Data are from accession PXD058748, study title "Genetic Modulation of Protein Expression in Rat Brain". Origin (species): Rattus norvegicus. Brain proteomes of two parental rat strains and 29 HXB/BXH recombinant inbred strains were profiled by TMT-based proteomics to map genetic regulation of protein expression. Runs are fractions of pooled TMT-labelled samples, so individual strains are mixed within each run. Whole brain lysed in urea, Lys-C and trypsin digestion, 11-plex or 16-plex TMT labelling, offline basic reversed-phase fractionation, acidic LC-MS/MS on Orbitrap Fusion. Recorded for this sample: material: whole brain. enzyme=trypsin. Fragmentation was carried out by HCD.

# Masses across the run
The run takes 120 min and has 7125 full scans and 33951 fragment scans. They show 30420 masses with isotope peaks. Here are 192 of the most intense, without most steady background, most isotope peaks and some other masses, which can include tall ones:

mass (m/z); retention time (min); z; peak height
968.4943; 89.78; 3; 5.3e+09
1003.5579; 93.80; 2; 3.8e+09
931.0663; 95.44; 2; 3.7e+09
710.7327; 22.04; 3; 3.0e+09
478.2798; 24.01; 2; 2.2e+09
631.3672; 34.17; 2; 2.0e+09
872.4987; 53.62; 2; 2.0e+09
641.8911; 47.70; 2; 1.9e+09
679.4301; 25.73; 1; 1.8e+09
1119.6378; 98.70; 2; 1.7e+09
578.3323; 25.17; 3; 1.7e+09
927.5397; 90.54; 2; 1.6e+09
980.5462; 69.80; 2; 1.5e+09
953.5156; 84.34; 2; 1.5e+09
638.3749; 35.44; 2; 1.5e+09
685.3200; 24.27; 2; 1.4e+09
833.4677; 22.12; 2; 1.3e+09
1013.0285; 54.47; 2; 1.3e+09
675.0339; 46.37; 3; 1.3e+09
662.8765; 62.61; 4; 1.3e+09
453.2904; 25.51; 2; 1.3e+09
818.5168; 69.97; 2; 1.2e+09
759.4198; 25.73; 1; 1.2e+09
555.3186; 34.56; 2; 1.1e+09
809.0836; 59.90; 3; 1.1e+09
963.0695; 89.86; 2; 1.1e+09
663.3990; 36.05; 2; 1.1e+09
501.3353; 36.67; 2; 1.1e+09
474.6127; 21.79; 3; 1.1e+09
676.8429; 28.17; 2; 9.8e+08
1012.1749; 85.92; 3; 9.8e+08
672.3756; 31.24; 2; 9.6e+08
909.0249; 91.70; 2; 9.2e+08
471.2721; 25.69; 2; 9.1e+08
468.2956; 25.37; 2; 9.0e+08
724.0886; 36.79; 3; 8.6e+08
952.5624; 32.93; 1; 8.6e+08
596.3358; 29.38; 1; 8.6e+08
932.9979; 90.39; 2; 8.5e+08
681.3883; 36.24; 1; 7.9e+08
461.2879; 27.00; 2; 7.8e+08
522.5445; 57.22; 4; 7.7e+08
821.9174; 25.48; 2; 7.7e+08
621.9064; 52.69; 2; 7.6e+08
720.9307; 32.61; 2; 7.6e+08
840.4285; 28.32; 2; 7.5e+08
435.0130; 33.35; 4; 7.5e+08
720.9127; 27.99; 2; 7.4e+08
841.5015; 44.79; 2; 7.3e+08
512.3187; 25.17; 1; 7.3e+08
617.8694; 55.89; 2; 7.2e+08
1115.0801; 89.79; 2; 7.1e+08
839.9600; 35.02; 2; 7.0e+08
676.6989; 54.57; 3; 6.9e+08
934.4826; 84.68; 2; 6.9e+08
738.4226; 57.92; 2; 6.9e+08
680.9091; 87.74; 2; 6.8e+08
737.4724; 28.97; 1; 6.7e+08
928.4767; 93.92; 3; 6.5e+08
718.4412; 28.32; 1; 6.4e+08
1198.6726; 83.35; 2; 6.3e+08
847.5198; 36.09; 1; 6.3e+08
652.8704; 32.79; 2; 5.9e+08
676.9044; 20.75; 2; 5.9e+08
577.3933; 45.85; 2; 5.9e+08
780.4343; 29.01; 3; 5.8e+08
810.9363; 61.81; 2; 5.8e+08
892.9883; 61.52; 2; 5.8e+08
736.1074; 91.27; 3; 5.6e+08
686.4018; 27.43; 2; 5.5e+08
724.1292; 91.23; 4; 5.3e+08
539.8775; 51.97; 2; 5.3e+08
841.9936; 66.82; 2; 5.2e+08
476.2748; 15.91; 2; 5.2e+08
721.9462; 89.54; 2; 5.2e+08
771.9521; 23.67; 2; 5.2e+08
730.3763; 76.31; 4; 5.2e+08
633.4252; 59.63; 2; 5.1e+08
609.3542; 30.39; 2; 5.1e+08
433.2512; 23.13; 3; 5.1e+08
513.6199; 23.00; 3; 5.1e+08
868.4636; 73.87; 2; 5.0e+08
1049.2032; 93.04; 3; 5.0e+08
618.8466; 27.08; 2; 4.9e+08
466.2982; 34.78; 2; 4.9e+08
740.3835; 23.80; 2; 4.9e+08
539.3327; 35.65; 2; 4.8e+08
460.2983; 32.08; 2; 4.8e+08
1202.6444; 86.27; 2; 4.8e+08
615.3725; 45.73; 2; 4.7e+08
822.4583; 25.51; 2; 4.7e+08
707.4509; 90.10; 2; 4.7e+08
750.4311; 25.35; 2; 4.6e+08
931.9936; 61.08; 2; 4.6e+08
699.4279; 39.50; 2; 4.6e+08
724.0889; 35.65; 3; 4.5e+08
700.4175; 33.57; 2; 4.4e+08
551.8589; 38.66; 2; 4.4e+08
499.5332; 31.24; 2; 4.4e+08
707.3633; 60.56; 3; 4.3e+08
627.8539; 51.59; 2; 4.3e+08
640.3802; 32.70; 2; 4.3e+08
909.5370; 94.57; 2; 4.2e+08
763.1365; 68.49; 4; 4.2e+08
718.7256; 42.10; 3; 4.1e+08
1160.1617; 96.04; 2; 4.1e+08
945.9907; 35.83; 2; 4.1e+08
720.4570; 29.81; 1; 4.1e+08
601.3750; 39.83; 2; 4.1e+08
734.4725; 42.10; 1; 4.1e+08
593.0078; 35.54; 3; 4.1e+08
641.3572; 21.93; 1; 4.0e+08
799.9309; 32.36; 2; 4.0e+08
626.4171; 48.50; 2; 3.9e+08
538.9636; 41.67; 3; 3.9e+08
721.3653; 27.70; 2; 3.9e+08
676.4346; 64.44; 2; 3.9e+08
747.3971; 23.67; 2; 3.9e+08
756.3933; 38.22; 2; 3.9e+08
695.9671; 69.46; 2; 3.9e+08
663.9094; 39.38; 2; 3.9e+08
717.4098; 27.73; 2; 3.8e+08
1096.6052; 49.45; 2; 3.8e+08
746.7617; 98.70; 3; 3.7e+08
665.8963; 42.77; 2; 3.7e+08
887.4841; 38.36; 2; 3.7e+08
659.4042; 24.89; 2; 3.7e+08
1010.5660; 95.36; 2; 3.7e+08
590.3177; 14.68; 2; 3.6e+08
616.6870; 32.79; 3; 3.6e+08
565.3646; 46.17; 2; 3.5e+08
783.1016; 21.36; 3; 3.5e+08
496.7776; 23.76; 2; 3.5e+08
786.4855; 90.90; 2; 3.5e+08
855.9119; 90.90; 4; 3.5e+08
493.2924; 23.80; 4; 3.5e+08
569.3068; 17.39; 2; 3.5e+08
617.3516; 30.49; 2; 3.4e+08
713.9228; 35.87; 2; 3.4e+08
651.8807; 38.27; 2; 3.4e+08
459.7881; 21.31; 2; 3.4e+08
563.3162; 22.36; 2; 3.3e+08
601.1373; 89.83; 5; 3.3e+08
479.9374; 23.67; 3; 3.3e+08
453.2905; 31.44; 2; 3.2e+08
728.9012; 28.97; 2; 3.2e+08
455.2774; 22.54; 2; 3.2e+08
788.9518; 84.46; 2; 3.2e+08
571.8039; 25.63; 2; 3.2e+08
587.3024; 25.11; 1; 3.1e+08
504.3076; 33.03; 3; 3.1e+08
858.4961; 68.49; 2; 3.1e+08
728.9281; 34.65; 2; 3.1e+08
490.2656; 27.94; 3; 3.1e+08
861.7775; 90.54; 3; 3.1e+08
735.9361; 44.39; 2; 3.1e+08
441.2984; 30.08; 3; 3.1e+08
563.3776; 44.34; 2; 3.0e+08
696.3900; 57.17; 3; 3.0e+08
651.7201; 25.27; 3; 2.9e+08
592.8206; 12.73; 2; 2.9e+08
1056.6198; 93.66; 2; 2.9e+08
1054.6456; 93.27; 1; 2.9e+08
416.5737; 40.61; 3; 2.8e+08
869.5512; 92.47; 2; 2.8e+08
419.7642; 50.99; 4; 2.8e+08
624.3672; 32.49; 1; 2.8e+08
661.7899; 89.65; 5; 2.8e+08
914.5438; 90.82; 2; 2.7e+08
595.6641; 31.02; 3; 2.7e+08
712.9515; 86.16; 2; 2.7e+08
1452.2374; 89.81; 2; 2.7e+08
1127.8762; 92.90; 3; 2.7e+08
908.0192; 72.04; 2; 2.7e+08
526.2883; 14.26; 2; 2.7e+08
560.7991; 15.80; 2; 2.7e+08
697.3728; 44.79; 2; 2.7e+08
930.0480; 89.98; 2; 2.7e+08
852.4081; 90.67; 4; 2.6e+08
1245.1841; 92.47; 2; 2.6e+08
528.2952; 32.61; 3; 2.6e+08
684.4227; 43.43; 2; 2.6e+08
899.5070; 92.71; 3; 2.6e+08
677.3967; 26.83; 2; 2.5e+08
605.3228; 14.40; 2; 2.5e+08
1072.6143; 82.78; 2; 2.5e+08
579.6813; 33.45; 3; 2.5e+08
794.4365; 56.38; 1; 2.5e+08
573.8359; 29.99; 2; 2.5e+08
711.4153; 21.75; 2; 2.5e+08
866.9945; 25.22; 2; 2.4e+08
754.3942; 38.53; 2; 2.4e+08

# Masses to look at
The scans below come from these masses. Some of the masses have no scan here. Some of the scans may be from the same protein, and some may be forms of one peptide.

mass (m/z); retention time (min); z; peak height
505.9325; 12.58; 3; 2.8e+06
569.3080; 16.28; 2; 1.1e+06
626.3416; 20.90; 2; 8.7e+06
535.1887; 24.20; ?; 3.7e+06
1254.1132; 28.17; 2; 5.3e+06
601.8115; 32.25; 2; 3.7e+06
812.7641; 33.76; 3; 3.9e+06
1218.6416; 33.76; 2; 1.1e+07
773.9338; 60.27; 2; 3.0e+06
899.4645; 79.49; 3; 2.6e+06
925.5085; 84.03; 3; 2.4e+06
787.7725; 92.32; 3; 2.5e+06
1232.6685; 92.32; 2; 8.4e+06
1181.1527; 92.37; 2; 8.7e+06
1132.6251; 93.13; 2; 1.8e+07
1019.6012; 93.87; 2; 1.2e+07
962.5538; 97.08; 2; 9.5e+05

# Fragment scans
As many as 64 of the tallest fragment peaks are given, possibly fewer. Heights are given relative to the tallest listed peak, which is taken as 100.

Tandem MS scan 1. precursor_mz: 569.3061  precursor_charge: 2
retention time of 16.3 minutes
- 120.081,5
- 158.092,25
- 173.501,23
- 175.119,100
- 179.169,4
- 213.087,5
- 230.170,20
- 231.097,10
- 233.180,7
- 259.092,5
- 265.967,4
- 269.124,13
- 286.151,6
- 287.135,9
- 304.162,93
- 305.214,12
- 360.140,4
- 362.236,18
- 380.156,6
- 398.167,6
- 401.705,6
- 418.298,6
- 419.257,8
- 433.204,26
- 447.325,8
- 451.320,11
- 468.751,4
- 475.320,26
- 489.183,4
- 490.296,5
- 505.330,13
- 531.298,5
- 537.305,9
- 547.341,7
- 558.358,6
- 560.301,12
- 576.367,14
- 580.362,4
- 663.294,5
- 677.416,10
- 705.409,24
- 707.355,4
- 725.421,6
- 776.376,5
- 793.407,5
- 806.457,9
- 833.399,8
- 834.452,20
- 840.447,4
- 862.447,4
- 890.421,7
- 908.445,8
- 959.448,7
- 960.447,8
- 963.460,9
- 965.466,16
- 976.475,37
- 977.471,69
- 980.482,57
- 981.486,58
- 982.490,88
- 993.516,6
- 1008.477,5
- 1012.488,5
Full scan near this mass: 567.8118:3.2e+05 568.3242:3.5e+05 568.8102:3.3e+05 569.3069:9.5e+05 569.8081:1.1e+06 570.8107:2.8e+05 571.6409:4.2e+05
Fragment ions:
175.12,y1+ +R
304.16,y2+ +E
433.20,y3+ +E
663.29,y5+ +TE
776.38,y6+ +I
362.24,b1+ +[TMTpro]-G
475.32,b2+ +I
576.37,b3+ +T
705.41,b4+ +E
834.45,b5+ +E
158.09,y1-NH3+
286.15,y2-H2O+
287.14,y2-NH3+
558.36,b3-H2O+
447.33,a2+
677.42,a4+
806.46,a5+
560.30,p-H2O++
360.14,internal TEE
489.18,internal TEEE
305.21,tag ion
Sequence: [TMTpro]-GITEEER [very strong, 98%]
Source protein: SH3 and multiple ankyrin repeat domains protein 2 (Shank2, Q9QX74)

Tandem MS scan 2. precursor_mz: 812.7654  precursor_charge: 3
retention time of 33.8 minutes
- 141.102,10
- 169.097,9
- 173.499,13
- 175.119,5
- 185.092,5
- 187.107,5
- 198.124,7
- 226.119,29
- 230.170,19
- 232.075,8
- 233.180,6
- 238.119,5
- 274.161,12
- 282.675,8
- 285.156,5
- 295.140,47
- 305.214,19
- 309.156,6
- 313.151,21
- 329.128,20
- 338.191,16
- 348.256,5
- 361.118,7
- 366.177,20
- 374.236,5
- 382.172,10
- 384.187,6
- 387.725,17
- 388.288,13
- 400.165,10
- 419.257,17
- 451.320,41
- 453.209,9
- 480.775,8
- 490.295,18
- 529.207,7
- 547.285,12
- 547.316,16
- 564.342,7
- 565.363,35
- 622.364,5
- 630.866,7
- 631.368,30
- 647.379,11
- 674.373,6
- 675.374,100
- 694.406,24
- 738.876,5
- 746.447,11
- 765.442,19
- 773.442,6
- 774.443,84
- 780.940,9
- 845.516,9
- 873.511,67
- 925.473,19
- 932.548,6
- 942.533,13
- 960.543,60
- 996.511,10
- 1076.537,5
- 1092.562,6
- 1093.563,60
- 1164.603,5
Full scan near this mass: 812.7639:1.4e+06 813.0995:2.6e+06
Fragment ions:
451.32,y1+ +K[TMTpro]
565.36,y2+ +N
694.41,y3+ +E
765.44,y4+ +A
925.47,y5+ +C[Carbamidomethyl]
996.51,y6+ +A
1093.56,y7+ +P
547.29,y7++
1164.60,y8+ +A
738.88,y11++ +PQS
419.26,b1+ +[TMTpro]-N
490.30,b2+ +A
547.32,b3+ +G
675.37,b4+ +Q
774.44,b5+ +V
873.51,b6+ +V
960.54,b7+ +S
1076.54,y7-NH3+
942.53,b7-H2O+
647.38,a4+
746.45,a5+
845.52,a6+
932.55,a7+
141.10,internal AP-CO
169.10,internal AP
185.09,internal SP
187.11,internal VS
198.12,internal PQ-CO
226.12,internal PQ
232.08,internal AC[Carbamidomethyl]
285.16,internal GQV
295.14,internal SPQ-H2O
313.15,internal SPQ
329.13,internal PAC[Carbamidomethyl]
361.12,internal C[Carbamidomethyl]AE
384.19,internal PQSA
400.17,internal APAC[Carbamidomethyl]
529.21,internal PAC[Carbamidomethyl]AE
305.21,tag ion
Sequence: [TMTpro]-NAGQVVSPQSAPAC[Carbamidomethyl]AENK[TMTpro] [very strong, 99%]
Source protein: Isoform 2 of Sodium-driven chloride bicarbonate exchanger (Slc4a10, Q80ZA5-2) (or a close relative)

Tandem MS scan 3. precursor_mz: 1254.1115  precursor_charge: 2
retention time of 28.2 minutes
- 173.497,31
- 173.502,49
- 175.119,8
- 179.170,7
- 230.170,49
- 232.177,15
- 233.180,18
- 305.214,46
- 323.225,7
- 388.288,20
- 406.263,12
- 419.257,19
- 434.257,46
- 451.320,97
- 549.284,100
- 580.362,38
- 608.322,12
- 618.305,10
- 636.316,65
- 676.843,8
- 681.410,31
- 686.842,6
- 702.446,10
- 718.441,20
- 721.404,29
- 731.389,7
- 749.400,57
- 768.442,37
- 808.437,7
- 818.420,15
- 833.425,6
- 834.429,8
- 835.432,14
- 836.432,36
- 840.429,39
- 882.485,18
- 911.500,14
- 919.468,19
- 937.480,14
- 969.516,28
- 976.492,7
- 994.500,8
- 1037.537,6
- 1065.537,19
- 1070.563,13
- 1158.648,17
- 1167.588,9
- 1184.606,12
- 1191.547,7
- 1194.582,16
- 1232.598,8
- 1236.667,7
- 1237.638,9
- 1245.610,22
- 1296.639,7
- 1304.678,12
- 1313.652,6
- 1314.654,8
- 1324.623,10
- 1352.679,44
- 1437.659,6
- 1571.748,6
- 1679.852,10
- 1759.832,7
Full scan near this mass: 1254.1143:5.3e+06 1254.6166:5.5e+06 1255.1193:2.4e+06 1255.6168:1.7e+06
Fragment ions:
451.32,y1+ +K[TMTpro]
580.36,y2+ +E
681.41,y3+ +T
768.44,y4+ +S
882.49,y5+ +N
969.52,y6+ +S
1070.56,y7+ +T
1184.61,y8+ +N
1313.65,y9+ +E
434.26,b1+ +[TMTpro]-E
549.28,b2+ +D
636.32,b3+ +S
749.40,b4+ +L
836.43,b5+ +S
937.48,b6+ +T
994.50,b7+ +G
1065.54,b8+ +A
1194.58,b9+ +E
1437.66,b11+ +EN
1167.59,y8-NH3+
618.31,b3-H2O+
731.39,b4-H2O+
818.42,b5-H2O+
919.47,b6-H2O+
976.49,b7-H2O+
406.26,a1+
608.32,a3+
721.40,a4+
808.44,a5+
1037.54,a8+
1245.61,p-NH3++
305.21,tag ion
1314.65,y9+ M+1
Sequence: [TMTpro]-EDSLSTGAEENTSNSTEK[TMTpro] [very strong, 99%]
Source protein: Isoform 3 of Breast carcinoma-amplified sequence 1 homolog (Bcas1, Q3ZB98-3)

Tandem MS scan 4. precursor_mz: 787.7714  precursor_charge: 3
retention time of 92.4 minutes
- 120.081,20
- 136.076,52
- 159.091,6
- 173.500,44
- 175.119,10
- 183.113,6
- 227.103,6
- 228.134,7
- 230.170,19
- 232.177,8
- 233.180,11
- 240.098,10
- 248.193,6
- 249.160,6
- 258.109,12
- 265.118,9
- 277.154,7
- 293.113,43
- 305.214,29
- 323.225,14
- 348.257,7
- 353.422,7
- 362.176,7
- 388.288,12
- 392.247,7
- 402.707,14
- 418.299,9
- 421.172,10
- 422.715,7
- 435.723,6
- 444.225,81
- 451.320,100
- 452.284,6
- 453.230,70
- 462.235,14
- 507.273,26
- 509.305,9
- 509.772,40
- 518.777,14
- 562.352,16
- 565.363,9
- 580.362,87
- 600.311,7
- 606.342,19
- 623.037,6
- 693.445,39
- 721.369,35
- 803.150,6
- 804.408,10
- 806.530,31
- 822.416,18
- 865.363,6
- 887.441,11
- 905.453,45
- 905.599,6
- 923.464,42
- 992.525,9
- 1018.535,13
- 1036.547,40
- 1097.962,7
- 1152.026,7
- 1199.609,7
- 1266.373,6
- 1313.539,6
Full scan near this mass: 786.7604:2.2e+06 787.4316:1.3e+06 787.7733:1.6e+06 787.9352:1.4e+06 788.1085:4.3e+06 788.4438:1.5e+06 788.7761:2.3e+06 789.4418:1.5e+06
Fragment ions:
451.32,y1+ +K[TMTpro]
580.36,y2+ +E
693.45,y3+ +L
806.53,y4+ +L
905.60,y5+ +V
392.25,b1+ +[TMTpro]-S
507.27,b2+ +D
606.34,b3+ +V
721.37,b4+ +D
822.42,b5+ +T
923.46,b6+ +T
1036.55,b7+ +L
1199.61,b8+ +Y
562.35,y2-H2O+
804.41,b5-H2O+
905.45,b6-H2O+
1018.54,b7-H2O+
228.13,internal QV
240.10,internal EQ-H2O
249.16,internal LY-CO
258.11,internal EQ
265.12,internal YE-CO
277.15,internal LY
293.11,internal YE
421.17,internal YEQ
136.08,imm Y
305.21,tag ion
Sequence: [TMTpro]-SDVDTTLYEQVLLEK[TMTpro] [very strong, 99%]
Source protein: Anoctamin (Ano10, A0ABK0LE79)

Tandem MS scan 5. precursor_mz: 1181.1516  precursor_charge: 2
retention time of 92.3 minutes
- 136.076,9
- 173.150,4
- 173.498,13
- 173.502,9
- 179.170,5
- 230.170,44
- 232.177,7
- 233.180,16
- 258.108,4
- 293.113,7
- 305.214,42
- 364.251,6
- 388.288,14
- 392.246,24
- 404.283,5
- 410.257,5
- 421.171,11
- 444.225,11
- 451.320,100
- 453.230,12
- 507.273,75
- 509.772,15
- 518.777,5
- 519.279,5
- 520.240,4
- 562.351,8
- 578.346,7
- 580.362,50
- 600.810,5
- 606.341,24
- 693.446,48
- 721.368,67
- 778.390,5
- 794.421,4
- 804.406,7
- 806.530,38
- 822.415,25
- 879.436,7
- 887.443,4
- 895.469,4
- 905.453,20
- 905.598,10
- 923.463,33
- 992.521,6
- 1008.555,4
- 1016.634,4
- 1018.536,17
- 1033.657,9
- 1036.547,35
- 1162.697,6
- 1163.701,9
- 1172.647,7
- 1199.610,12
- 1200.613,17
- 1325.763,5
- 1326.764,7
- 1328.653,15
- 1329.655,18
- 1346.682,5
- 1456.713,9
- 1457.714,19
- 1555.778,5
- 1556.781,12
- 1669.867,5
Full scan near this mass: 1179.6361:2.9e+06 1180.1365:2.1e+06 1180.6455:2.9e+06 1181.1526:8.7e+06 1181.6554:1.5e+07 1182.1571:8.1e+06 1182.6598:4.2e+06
The same neutral mass as scan 4, at another charge and at about the same time. The peaks in common include scan 4's b6+, b7+, b8+, y1+, y2+, y3+, y4+ and y5+.
Fragment ions:
451.32,y1+ +K[TMTpro]
580.36,y2+ +E
693.45,y3+ +L
806.53,y4+ +L
905.60,y5+ +V
1033.66,y6+ +Q
1162.70,y7+ +E
1325.76,y8+ +Y
392.25,b1+ +[TMTpro]-S
507.27,b2+ +D
606.34,b3+ +V
721.37,b4+ +D
822.42,b5+ +T
923.46,b6+ +T
1036.55,b7+ +L
1199.61,b8+ +Y
1328.65,b9+ +E
1456.71,b10+ +Q
1555.78,b11+ +V
562.35,y2-H2O+
1016.63,y6-NH3+
804.41,b5-H2O+
905.45,b6-H2O+
1018.54,b7-H2O+
364.25,a1+
578.35,a3+
794.42,a5+
895.47,a6+
1008.56,a7+
1172.65,p-NH3++
258.11,internal EQ
293.11,internal YE
421.17,internal YEQ
520.24,internal YEQV
136.08,imm Y
305.21,tag ion
1200.61,b8+ M+1
1326.76,y8+ M+1
1329.66,b9+ M+1
Sequence: [TMTpro]-SDVDTTLYEQVLLEK[TMTpro] [very strong, 99%]
Source protein: Anoctamin (Ano10, A0ABK0LE79)

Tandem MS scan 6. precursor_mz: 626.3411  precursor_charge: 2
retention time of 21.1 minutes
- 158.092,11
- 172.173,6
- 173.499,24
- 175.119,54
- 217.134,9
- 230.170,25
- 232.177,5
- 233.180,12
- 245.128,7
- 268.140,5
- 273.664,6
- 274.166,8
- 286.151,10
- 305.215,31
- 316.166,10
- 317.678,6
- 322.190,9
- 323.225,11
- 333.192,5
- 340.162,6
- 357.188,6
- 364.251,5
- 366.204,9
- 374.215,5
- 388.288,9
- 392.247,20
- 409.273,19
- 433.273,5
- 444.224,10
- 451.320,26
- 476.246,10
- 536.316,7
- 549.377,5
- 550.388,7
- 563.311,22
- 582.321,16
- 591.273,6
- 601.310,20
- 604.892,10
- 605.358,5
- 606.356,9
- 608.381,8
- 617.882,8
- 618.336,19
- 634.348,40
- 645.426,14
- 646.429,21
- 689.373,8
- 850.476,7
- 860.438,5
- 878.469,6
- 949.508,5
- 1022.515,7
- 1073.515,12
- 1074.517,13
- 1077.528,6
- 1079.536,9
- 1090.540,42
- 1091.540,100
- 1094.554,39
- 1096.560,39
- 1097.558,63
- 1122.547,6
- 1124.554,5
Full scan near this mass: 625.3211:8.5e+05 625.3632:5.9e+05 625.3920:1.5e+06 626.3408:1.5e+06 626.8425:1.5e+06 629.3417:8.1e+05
Fragment ions:
175.12,y1+ +R
374.22,y3+ +AQ
618.34,y5+ +PF
689.37,y6+ +A
860.44,y8+ +GN
392.25,b1+ +[TMTpro]-S
563.31,b3+ +GN
634.35,b4+ +A
878.47,b6+ +PF
949.51,b7+ +A
158.09,y1-NH3+
286.15,y2-NH3+
357.19,y3-NH3+
601.31,y5-NH3+
364.25,a1+
606.36,a4+
850.48,a6+
316.17,internal APF
340.16,internal GNAP
444.22,internal PFAQ
305.22,tag ion
Sequence: [TMTpro]-SGNAPFAQR [very strong, 99%]
Source protein: Cytochrome c oxidase assembly factor 3 (Coa3, A6HJA1)

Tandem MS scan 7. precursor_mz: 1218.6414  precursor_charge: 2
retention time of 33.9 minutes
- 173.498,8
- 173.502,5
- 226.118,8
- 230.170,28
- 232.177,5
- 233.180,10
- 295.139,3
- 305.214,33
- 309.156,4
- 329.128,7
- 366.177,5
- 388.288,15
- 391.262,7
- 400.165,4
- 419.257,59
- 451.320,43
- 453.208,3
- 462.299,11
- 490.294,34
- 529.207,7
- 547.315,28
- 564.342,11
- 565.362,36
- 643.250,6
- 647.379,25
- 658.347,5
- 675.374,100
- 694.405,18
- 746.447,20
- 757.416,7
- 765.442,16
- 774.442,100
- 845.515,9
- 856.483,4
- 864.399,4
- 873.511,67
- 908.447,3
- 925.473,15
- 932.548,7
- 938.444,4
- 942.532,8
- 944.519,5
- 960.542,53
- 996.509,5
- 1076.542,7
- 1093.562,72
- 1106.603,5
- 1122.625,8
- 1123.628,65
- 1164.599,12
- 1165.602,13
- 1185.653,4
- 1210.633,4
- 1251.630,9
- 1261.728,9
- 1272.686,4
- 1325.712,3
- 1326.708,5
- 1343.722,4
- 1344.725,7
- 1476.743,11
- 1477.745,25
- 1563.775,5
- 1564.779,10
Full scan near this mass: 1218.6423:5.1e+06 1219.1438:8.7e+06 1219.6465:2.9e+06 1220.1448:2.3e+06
The same neutral mass as scan 2, at another charge and at about the same time. The peaks in common include that scan's y1+, y2+, y3+, y4+, y5+, y6+, y7+ and y8+.
Fragment ions:
451.32,y1+ +K[TMTpro]
565.36,y2+ +N
694.41,y3+ +E
765.44,y4+ +A
925.47,y5+ +C[Carbamidomethyl]
996.51,y6+ +A
1093.56,y7+ +P
1164.60,y8+ +A
1251.63,y9+ +S
1476.74,y11+ +PQ
1563.78,y12+ +S
419.26,b1+ +[TMTpro]-N
490.29,b2+ +A
547.32,b3+ +G
675.37,b4+ +Q
774.44,b5+ +V
873.51,b6+ +V
960.54,b7+ +S
1185.65,b9+ +PQ
1272.69,b10+ +S
1343.72,b11+ +A
908.45,y5-NH3+
1076.54,y7-NH3+
658.35,b4-NH3+
757.42,b5-NH3+
856.48,b6-NH3+
942.53,b7-H2O+
1325.71,b11-H2O+
1326.71,b11-NH3+
391.26,a1+
462.30,a2+
647.38,a4+
746.45,a5+
845.52,a6+
932.55,a7+
226.12,internal PQ
329.13,internal PAC[Carbamidomethyl]
400.17,internal APAC[Carbamidomethyl]
529.21,internal PAC[Carbamidomethyl]AE
643.25,internal PAC[Carbamidomethyl]AEN
305.21,tag ion
1165.60,y8+ M+1
Sequence: [TMTpro]-NAGQVVSPQSAPAC[Carbamidomethyl]AENK[TMTpro] [very strong, 99%]
Source protein: Isoform 2 of Sodium-driven chloride bicarbonate exchanger (Slc4a10, Q80ZA5-2) (or a close relative)

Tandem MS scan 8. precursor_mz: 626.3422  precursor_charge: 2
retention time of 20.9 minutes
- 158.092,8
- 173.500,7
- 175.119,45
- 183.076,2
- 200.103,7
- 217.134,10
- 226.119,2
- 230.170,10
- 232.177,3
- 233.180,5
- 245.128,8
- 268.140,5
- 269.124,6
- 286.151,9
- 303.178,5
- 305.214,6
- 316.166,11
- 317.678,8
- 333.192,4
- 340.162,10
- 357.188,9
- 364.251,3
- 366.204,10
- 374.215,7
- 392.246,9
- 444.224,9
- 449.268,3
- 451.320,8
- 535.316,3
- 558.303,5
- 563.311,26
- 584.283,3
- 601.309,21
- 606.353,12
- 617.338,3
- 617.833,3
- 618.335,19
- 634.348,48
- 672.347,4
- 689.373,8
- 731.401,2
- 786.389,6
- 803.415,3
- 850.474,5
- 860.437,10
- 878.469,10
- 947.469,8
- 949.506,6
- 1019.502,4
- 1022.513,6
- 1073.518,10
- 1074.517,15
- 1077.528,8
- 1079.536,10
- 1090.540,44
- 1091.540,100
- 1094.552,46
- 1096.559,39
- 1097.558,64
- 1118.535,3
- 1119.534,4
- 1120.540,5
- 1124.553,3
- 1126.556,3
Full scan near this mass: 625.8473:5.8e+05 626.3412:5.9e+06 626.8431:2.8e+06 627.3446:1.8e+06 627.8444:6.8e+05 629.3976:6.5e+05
Same precursor as scan 6 and at about the same time. Recurring here: that scan's b4+, b6+, b7+, y1+, y3+, y5+, y6+ and y8+.
Fragment ions:
175.12,y1+ +R
303.18,y2+ +Q
374.22,y3+ +A
618.34,y5+ +PF
689.37,y6+ +A
803.42,y7+ +N
860.44,y8+ +G
392.25,b1+ +[TMTpro]-S
449.27,b2+ +G
563.31,b3+ +N
634.35,b4+ +A
731.40,b5+ +P
878.47,b6+ +F
949.51,b7+ +A
158.09,y1-NH3+
286.15,y2-NH3+
357.19,y3-NH3+
601.31,y5-NH3+
672.35,y6-NH3+
786.39,y7-NH3+
364.25,a1+
535.32,a3+
606.35,a4+
850.47,a6+
617.34,p-H2O++
617.83,p-NH3++
316.17,internal APF
340.16,internal GNAP
444.22,internal PFAQ
305.21,tag ion
Sequence: [TMTpro]-SGNAPFAQR [very strong, 99%]
Source protein: Cytochrome c oxidase assembly factor 3 (Coa3, A6HJA1)

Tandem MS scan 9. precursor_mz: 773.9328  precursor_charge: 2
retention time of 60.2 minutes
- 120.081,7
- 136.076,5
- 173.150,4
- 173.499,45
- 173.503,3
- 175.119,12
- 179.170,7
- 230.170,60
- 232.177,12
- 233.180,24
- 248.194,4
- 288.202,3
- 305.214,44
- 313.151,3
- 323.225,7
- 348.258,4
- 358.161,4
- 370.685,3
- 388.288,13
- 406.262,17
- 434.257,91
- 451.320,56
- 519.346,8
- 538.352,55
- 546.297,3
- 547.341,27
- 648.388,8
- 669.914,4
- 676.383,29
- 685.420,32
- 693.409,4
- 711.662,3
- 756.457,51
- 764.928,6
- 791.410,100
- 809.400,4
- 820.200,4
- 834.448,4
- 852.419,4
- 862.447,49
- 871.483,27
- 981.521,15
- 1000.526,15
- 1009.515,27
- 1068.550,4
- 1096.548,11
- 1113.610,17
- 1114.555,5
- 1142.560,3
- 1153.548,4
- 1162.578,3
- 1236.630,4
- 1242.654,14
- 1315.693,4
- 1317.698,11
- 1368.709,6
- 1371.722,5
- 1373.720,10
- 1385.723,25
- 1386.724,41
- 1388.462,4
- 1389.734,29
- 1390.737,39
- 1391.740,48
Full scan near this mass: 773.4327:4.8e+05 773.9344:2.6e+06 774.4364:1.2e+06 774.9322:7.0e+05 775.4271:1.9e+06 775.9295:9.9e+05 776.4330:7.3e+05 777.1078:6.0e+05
Fragment ions:
451.32,y1+ +K[TMTpro]
538.35,y2+ +S
685.42,y3+ +F
756.46,y4+ +A
871.48,y5+ +D
1000.53,y6+ +E
1113.61,y7+ +L
434.26,b1+ +[TMTpro]-E
547.34,b2+ +L
676.38,b3+ +E
791.41,b4+ +D
862.45,b5+ +A
1009.52,b6+ +F
1096.55,b7+ +S
406.26,a1+
519.35,a2+
648.39,a3+
834.45,a5+
981.52,a6+
1068.55,a7+
764.93,p-H2O++
358.16,internal LED
120.08,imm F
305.21,tag ion
Sequence: [TMTpro]-ELEDAFSK[TMTpro] [very strong, 99%]
Source protein: E3 ubiquitin-protein ligase RNF146 (Rnf146, Q5XIK5)

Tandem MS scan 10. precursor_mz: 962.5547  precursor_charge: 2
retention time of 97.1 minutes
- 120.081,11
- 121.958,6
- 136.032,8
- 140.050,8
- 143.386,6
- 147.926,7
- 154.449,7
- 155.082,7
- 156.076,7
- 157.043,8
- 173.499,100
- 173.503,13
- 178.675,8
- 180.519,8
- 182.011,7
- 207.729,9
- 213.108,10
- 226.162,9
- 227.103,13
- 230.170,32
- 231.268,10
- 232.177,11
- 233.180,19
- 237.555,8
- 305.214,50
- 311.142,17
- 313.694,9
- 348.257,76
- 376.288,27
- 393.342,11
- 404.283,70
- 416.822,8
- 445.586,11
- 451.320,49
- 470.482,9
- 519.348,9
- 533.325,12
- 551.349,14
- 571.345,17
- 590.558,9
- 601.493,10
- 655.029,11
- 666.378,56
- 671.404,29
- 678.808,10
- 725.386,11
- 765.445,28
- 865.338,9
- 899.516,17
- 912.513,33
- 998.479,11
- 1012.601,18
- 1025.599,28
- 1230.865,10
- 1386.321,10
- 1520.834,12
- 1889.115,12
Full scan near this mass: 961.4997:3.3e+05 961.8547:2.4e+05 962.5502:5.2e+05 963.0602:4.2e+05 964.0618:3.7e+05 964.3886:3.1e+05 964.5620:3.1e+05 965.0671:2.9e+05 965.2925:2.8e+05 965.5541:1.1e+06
Fragment ions:
451.32,y1+ +K[TMTpro]
671.40,y3+ +GY
899.52,y5+ +VE
1012.60,y6+ +L
1520.83,y10+
404.28,b1+ +[TMTpro]-V
551.35,b2+ +F
666.38,b3+ +D
765.45,b4+ +V
912.51,b5+ +F
1025.60,b6+ +L
376.29,a1+
120.08,imm F
305.21,tag ion
Sequence: [TMTpro]-VFDVFLVEGYK[TMTpro] [very strong, 99%]
Source protein: TBC1 domain family member 24 (Tbc1d24, A0A0G2K5B0)

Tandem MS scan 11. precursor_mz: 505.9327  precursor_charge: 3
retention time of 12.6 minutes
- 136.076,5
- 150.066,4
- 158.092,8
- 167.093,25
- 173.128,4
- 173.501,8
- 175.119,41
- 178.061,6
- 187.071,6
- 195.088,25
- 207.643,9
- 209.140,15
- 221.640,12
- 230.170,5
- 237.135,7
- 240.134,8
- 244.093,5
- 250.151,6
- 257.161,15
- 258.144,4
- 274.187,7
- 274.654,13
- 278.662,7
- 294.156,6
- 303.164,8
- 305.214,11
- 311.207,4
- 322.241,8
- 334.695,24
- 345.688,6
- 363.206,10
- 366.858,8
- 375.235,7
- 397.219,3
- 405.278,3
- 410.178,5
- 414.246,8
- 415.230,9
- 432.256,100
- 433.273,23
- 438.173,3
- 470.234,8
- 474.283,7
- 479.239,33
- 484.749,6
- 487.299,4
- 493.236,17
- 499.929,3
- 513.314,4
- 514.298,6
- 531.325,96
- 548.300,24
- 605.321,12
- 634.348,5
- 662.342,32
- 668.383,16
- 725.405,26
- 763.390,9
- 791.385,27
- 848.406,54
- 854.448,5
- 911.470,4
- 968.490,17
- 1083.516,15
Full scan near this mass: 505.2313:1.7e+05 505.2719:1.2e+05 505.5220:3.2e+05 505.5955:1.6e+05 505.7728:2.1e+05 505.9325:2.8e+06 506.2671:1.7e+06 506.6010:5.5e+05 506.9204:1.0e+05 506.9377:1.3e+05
Fragment ions:
175.12,y1+ +R
274.19,y2+ +V
375.24,y3+ +T
432.26,y4+ +G
531.33,y5+ +V
668.38,y6+ +H
334.70,y6++
725.41,y7+ +G
363.21,y7++
854.45,y8+ +E
911.47,y9+ +G
968.49,y10+ +G
484.75,y10++
1083.52,y11+ +D
433.27,b1+ +[TMTpro]-Q
548.30,b2+ +D
605.32,b3+ +G
662.34,b4+ +G
791.39,b5+ +E
848.41,b6+ +G
493.24,b7++ +H
158.09,y1-NH3+
257.16,y2-NH3+
414.25,y4-H2O+
415.23,y4-NH3+
513.31,y5-H2O+
514.30,y5-NH3+
405.28,a1+
634.35,a4+
763.39,a5+
499.93,p-H2O+++
167.09,internal GH-CO
187.07,internal GE
195.09,internal GH
209.14,internal HV-CO
237.14,internal HV
240.13,internal VGT-H2O
244.09,internal GGE
258.14,internal VGT
294.16,internal GHV
305.21,tag ion
Sequence: [TMTpro]-QDGGEGHVGTVR [very strong, 99%]
Source protein: E3 ubiquitin-protein ligase MIB1 (Mib1, D3ZUV2)

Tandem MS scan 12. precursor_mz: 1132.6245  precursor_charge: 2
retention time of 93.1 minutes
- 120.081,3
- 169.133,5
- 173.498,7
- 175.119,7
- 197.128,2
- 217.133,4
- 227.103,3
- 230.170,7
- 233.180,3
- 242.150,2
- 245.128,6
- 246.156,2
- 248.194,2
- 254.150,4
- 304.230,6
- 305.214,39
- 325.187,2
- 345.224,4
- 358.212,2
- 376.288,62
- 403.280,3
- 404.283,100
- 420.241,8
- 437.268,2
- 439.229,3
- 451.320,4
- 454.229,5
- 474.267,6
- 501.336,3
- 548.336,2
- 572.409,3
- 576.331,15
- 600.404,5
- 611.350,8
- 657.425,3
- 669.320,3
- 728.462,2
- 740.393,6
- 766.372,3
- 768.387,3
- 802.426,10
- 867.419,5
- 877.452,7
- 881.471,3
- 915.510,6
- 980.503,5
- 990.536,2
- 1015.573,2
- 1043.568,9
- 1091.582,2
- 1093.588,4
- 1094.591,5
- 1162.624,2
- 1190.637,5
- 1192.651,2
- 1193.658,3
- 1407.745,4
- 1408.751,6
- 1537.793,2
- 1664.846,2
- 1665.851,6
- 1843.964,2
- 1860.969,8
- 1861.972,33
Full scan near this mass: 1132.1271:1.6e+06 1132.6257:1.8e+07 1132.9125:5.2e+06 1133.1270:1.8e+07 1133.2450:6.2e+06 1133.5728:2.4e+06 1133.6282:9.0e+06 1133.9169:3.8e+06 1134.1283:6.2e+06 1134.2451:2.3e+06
Fragment ions:
175.12,y1+ +R
246.16,y2+ +A
345.22,y3+ +V
474.27,y4+ +E
766.37,y6+ +YE
867.42,y7+ +T
980.50,y8+ +L
1093.59,y9+ +L
1192.65,y10+ +V
1407.75,y12+ +SQ
1664.85,y15+ +GAE
1860.97,y17+ +PV
404.28,b1+ +[TMTpro]-V
501.34,b2+ +P
600.40,b3+ +V
657.43,b4+ +G
728.46,b5+ +A
376.29,a1+
572.41,a3+
169.13,internal PV-CO
197.13,internal PV
254.15,internal PVG
325.19,internal PVGA
454.23,internal PVGAE
305.21,tag ion
1094.59,y9+ M+1
1193.66,y10+ M+1
1408.75,y12+ M+1
Sequence: [TMTpro]-VPVGAESQVLLTYEEVAR [very strong, 99%]
Source protein: MAGUK p55 subfamily member 3 (Mpp3, O88954)

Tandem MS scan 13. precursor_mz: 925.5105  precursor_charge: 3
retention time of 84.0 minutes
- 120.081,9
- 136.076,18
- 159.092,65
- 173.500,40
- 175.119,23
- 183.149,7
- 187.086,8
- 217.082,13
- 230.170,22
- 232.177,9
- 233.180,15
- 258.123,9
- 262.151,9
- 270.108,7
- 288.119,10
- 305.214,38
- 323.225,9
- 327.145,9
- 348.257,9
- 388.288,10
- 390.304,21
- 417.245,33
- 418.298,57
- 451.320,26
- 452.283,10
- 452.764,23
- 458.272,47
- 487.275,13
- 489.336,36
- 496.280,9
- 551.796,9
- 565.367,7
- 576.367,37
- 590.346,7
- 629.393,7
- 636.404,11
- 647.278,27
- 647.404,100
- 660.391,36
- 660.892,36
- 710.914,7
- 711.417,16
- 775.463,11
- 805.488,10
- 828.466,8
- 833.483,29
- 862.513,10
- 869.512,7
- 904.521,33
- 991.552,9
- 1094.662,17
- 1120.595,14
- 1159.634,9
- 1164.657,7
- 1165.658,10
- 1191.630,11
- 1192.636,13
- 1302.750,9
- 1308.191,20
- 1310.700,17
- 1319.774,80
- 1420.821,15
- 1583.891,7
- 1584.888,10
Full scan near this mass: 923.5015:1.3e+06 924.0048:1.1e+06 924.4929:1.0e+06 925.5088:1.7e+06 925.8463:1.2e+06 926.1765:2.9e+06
Fragment ions:
175.12,y1+ +R
262.15,y2+ +S
458.27,y4+ +PV
1094.66,y7+ +GFK[TMTpro]
1319.77,y9+ +PQ
660.39,y9++
1420.82,y10+ +T
710.91,y10++
1583.89,y11+ +Y
418.30,b1+ +[TMTpro]-L
489.34,b2+ +A
576.37,b3+ +S
647.40,b4+ +A
833.48,b5+ +W
904.52,b6+ +A
991.55,b7+ +S
1120.60,b8+ +E
1191.63,b9+ +A
1302.75,y9-NH3+
629.39,b4-H2O+
390.30,a1+
805.49,a5+
217.08,internal SE
258.12,internal AW
270.11,internal ASE-H2O
288.12,internal ASE
862.51,internal PQGFK[TMTpro]
120.08,imm F
136.08,imm Y
159.09,imm W
305.21,tag ion
660.89,y9++ M+1
1192.64,b9+ M+1
1584.89,y11+ M+1
Sequence: [TMTpro]-LASAWASEAYTPQGFK[TMTpro]PVSR [very strong, 99%]
Source protein: Cytochrome c oxidase subunit 7A2-like, mitochondrial (Cox7a2l, A0A8I6GHX2)

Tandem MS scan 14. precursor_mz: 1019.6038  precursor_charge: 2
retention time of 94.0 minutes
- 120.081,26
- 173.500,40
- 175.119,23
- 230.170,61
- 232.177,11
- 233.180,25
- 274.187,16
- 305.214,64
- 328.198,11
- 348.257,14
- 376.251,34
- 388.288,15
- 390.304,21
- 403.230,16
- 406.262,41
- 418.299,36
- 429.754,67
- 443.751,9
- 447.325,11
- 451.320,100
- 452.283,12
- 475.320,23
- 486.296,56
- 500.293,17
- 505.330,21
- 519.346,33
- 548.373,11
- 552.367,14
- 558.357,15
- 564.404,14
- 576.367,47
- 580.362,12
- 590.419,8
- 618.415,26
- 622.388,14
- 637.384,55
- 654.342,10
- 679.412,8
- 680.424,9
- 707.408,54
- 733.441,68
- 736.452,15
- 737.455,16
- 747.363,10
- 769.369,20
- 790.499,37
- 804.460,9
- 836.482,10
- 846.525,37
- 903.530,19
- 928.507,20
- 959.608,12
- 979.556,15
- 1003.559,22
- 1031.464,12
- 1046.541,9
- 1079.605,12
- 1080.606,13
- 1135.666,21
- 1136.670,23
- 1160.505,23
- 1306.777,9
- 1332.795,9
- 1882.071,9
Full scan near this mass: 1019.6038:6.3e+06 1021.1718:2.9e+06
Fragment ions:
451.32,y1+ +K[TMTpro]
580.36,y2+ +E
637.38,y3+ +G
736.45,y4+ +V
1079.61,y7+ +TNQ
406.26,b1+ +[TMTpro]-T
519.35,b2+ +L
618.42,b3+ +V
733.44,b4+ +D
846.53,b5+ +L
959.61,b6+ +L
590.42,a3+
305.21,tag ion
1080.61,y7+ M+1
Sequence: [TMTpro]-TLVDLLTNQVGEK[TMTpro] [very strong, 99%]
Source protein: Cullin-9 (Cul9, A0A0G2K652)

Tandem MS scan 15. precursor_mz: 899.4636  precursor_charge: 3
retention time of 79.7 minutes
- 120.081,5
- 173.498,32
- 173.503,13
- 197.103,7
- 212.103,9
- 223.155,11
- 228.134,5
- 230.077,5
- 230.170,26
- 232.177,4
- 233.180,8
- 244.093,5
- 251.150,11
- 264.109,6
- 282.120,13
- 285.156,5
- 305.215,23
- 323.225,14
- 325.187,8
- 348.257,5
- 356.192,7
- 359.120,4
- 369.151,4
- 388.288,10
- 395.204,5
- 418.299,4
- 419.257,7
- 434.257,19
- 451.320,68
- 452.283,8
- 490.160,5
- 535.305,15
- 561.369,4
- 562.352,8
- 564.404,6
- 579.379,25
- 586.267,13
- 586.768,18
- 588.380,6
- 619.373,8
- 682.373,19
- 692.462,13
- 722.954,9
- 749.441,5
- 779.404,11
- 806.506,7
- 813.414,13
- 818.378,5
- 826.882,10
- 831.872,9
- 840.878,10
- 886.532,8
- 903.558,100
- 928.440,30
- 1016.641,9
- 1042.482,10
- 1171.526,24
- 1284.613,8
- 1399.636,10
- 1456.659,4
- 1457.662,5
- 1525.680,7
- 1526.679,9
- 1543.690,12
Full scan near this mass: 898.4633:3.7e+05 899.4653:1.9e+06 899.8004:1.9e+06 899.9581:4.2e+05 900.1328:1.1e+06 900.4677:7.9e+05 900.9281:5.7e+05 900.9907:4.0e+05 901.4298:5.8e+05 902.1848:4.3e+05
Fragment ions:
451.32,y1+ +K[TMTpro]
579.38,y2+ +Q
692.46,y3+ +L
806.51,y4+ +N
903.56,y5+ +P
452.28,y5++
1016.64,y6+ +L
434.26,b1+ +[TMTpro]-E
535.31,b2+ +T
682.37,b3+ +F
813.41,b4+ +M
928.44,b5+ +D
1042.48,b6+ +N
1171.53,b7+ +E
1284.61,b8+ +I
1399.64,b9+ +D
1456.66,b10+ +G
1543.69,b11+ +S
840.88,b12++ +H
561.37,y2-H2O+
562.35,y2-NH3+
886.53,y5-NH3+
1525.68,b11-H2O+
831.87,b12-H2O++
212.10,internal PN
223.16,internal HL-CO
228.13,internal NL
230.08,internal DN
244.09,internal NE
251.15,internal HL
264.11,internal GSH-H2O
282.12,internal GSH
325.19,internal LPN
356.19,internal NLQ
359.12,internal DNE
395.20,internal GSHL
490.16,internal MDNE
120.08,imm F
305.22,tag ion
1457.66,b10+ M+1
1526.68,b11-H2O+ M+1
Sequence: [TMTpro]-ETFMDNEIDGSHLPNLQK[TMTpro] [very strong, 99%]
Source protein: SH3 and multiple ankyrin repeat domains protein 2 (Shank2, Q9QX74)

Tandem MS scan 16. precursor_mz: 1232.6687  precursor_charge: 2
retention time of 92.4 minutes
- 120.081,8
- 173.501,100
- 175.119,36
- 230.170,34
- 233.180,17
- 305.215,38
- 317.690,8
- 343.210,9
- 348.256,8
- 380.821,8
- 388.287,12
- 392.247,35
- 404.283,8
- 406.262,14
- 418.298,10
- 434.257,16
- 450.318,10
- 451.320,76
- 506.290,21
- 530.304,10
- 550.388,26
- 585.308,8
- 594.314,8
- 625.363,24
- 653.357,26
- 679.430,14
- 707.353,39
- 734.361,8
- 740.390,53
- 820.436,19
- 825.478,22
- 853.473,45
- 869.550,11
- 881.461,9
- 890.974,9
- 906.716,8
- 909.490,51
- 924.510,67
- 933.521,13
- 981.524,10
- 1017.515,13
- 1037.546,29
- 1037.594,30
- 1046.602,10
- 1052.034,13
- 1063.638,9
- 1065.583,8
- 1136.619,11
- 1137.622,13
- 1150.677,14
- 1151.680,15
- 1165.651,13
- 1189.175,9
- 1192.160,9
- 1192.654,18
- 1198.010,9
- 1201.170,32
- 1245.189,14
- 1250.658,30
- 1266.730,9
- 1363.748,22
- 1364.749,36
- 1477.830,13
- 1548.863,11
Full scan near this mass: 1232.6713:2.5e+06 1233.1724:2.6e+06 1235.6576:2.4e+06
Fragment ions:
175.12,y1+ +R
530.30,y5+
734.36,y7+ +GM[Oxidation]
392.25,b1+ +[TMTpro]-S
506.29,b2+ +N
653.36,b3+ +F
740.39,b4+ +S
853.47,b5+ +L
924.51,b6+ +A
1037.59,b7+ +I
1150.68,b8+ +L
909.49,y10-CH4SO+
1037.55,y12-CH4SO+
1136.62,y13-CH4SO+
1250.66,y14-CH4SO+
1363.75,y15-CH4SO+
625.36,a3+
825.48,a5+
120.08,imm F
305.22,tag ion
1137.62,y13-CH4SO+ M+1
1151.68,b8+ M+1
1364.75,y15-CH4SO+ M+1
Sequence: [TMTpro]-SNFSLAILNVGAPAAGM[Oxidation]NAAVR [very strong, 99%]
Source protein: ATP-dependent 6-phosphofructokinase, liver type (Pfkl, P30835)

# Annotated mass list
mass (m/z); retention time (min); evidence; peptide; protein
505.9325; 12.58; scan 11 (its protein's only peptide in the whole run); [TMTpro]-QDGGEGHVGTVR; Mib1 (rests on one peptide)
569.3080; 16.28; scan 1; [TMTpro]-GITEEER; Shank2
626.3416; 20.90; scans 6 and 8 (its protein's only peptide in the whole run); [TMTpro]-SGNAPFAQR; Coa3 (rests on one peptide)
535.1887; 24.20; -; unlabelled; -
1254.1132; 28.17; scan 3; [TMTpro]-EDSLSTGAEENTSNSTEK[TMTpro]; Bcas1
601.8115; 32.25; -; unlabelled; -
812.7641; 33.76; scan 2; [TMTpro]-NAGQVVSPQSAPAC[Carbamidomethyl]AENK[TMTpro]; Slc4a10 (or a close relative)
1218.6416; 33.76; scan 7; [TMTpro]-NAGQVVSPQSAPAC[Carbamidomethyl]AENK[TMTpro]; Slc4a10 (or a close relative)
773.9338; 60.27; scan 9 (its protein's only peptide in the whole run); [TMTpro]-ELEDAFSK[TMTpro]; Rnf146 (rests on one peptide)
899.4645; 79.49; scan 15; [TMTpro]-ETFMDNEIDGSHLPNLQK[TMTpro]; Shank2
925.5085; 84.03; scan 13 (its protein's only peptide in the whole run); [TMTpro]-LASAWASEAYTPQGFK[TMTpro]PVSR; Cox7a2l (rests on one peptide)
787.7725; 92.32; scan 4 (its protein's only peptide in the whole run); [TMTpro]-SDVDTTLYEQVLLEK[TMTpro]; Ano10 (rests on one peptide)
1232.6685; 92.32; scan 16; [TMTpro]-SNFSLAILNVGAPAAGM[Oxidation]NAAVR; Pfkl
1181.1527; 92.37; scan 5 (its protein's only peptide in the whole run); [TMTpro]-SDVDTTLYEQVLLEK[TMTpro]; Ano10 (rests on one peptide)
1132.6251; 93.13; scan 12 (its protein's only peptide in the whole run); [TMTpro]-VPVGAESQVLLTYEEVAR; Mpp3 (rests on one peptide)
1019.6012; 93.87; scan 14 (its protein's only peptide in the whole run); [TMTpro]-TLVDLLTNQVGEK[TMTpro]; Cul9 (rests on one peptide)
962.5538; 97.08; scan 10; [TMTpro]-VFDVFLVEGYK[TMTpro]; Tbc1d24

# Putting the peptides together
- Scans 1 and 15: 2 peptides of SH3 and multiple ankyrin repeat domains protein 2 (Shank2, Q9QX74). These scans cover residues 484-490 and 1430-1447 of its 1474 residues.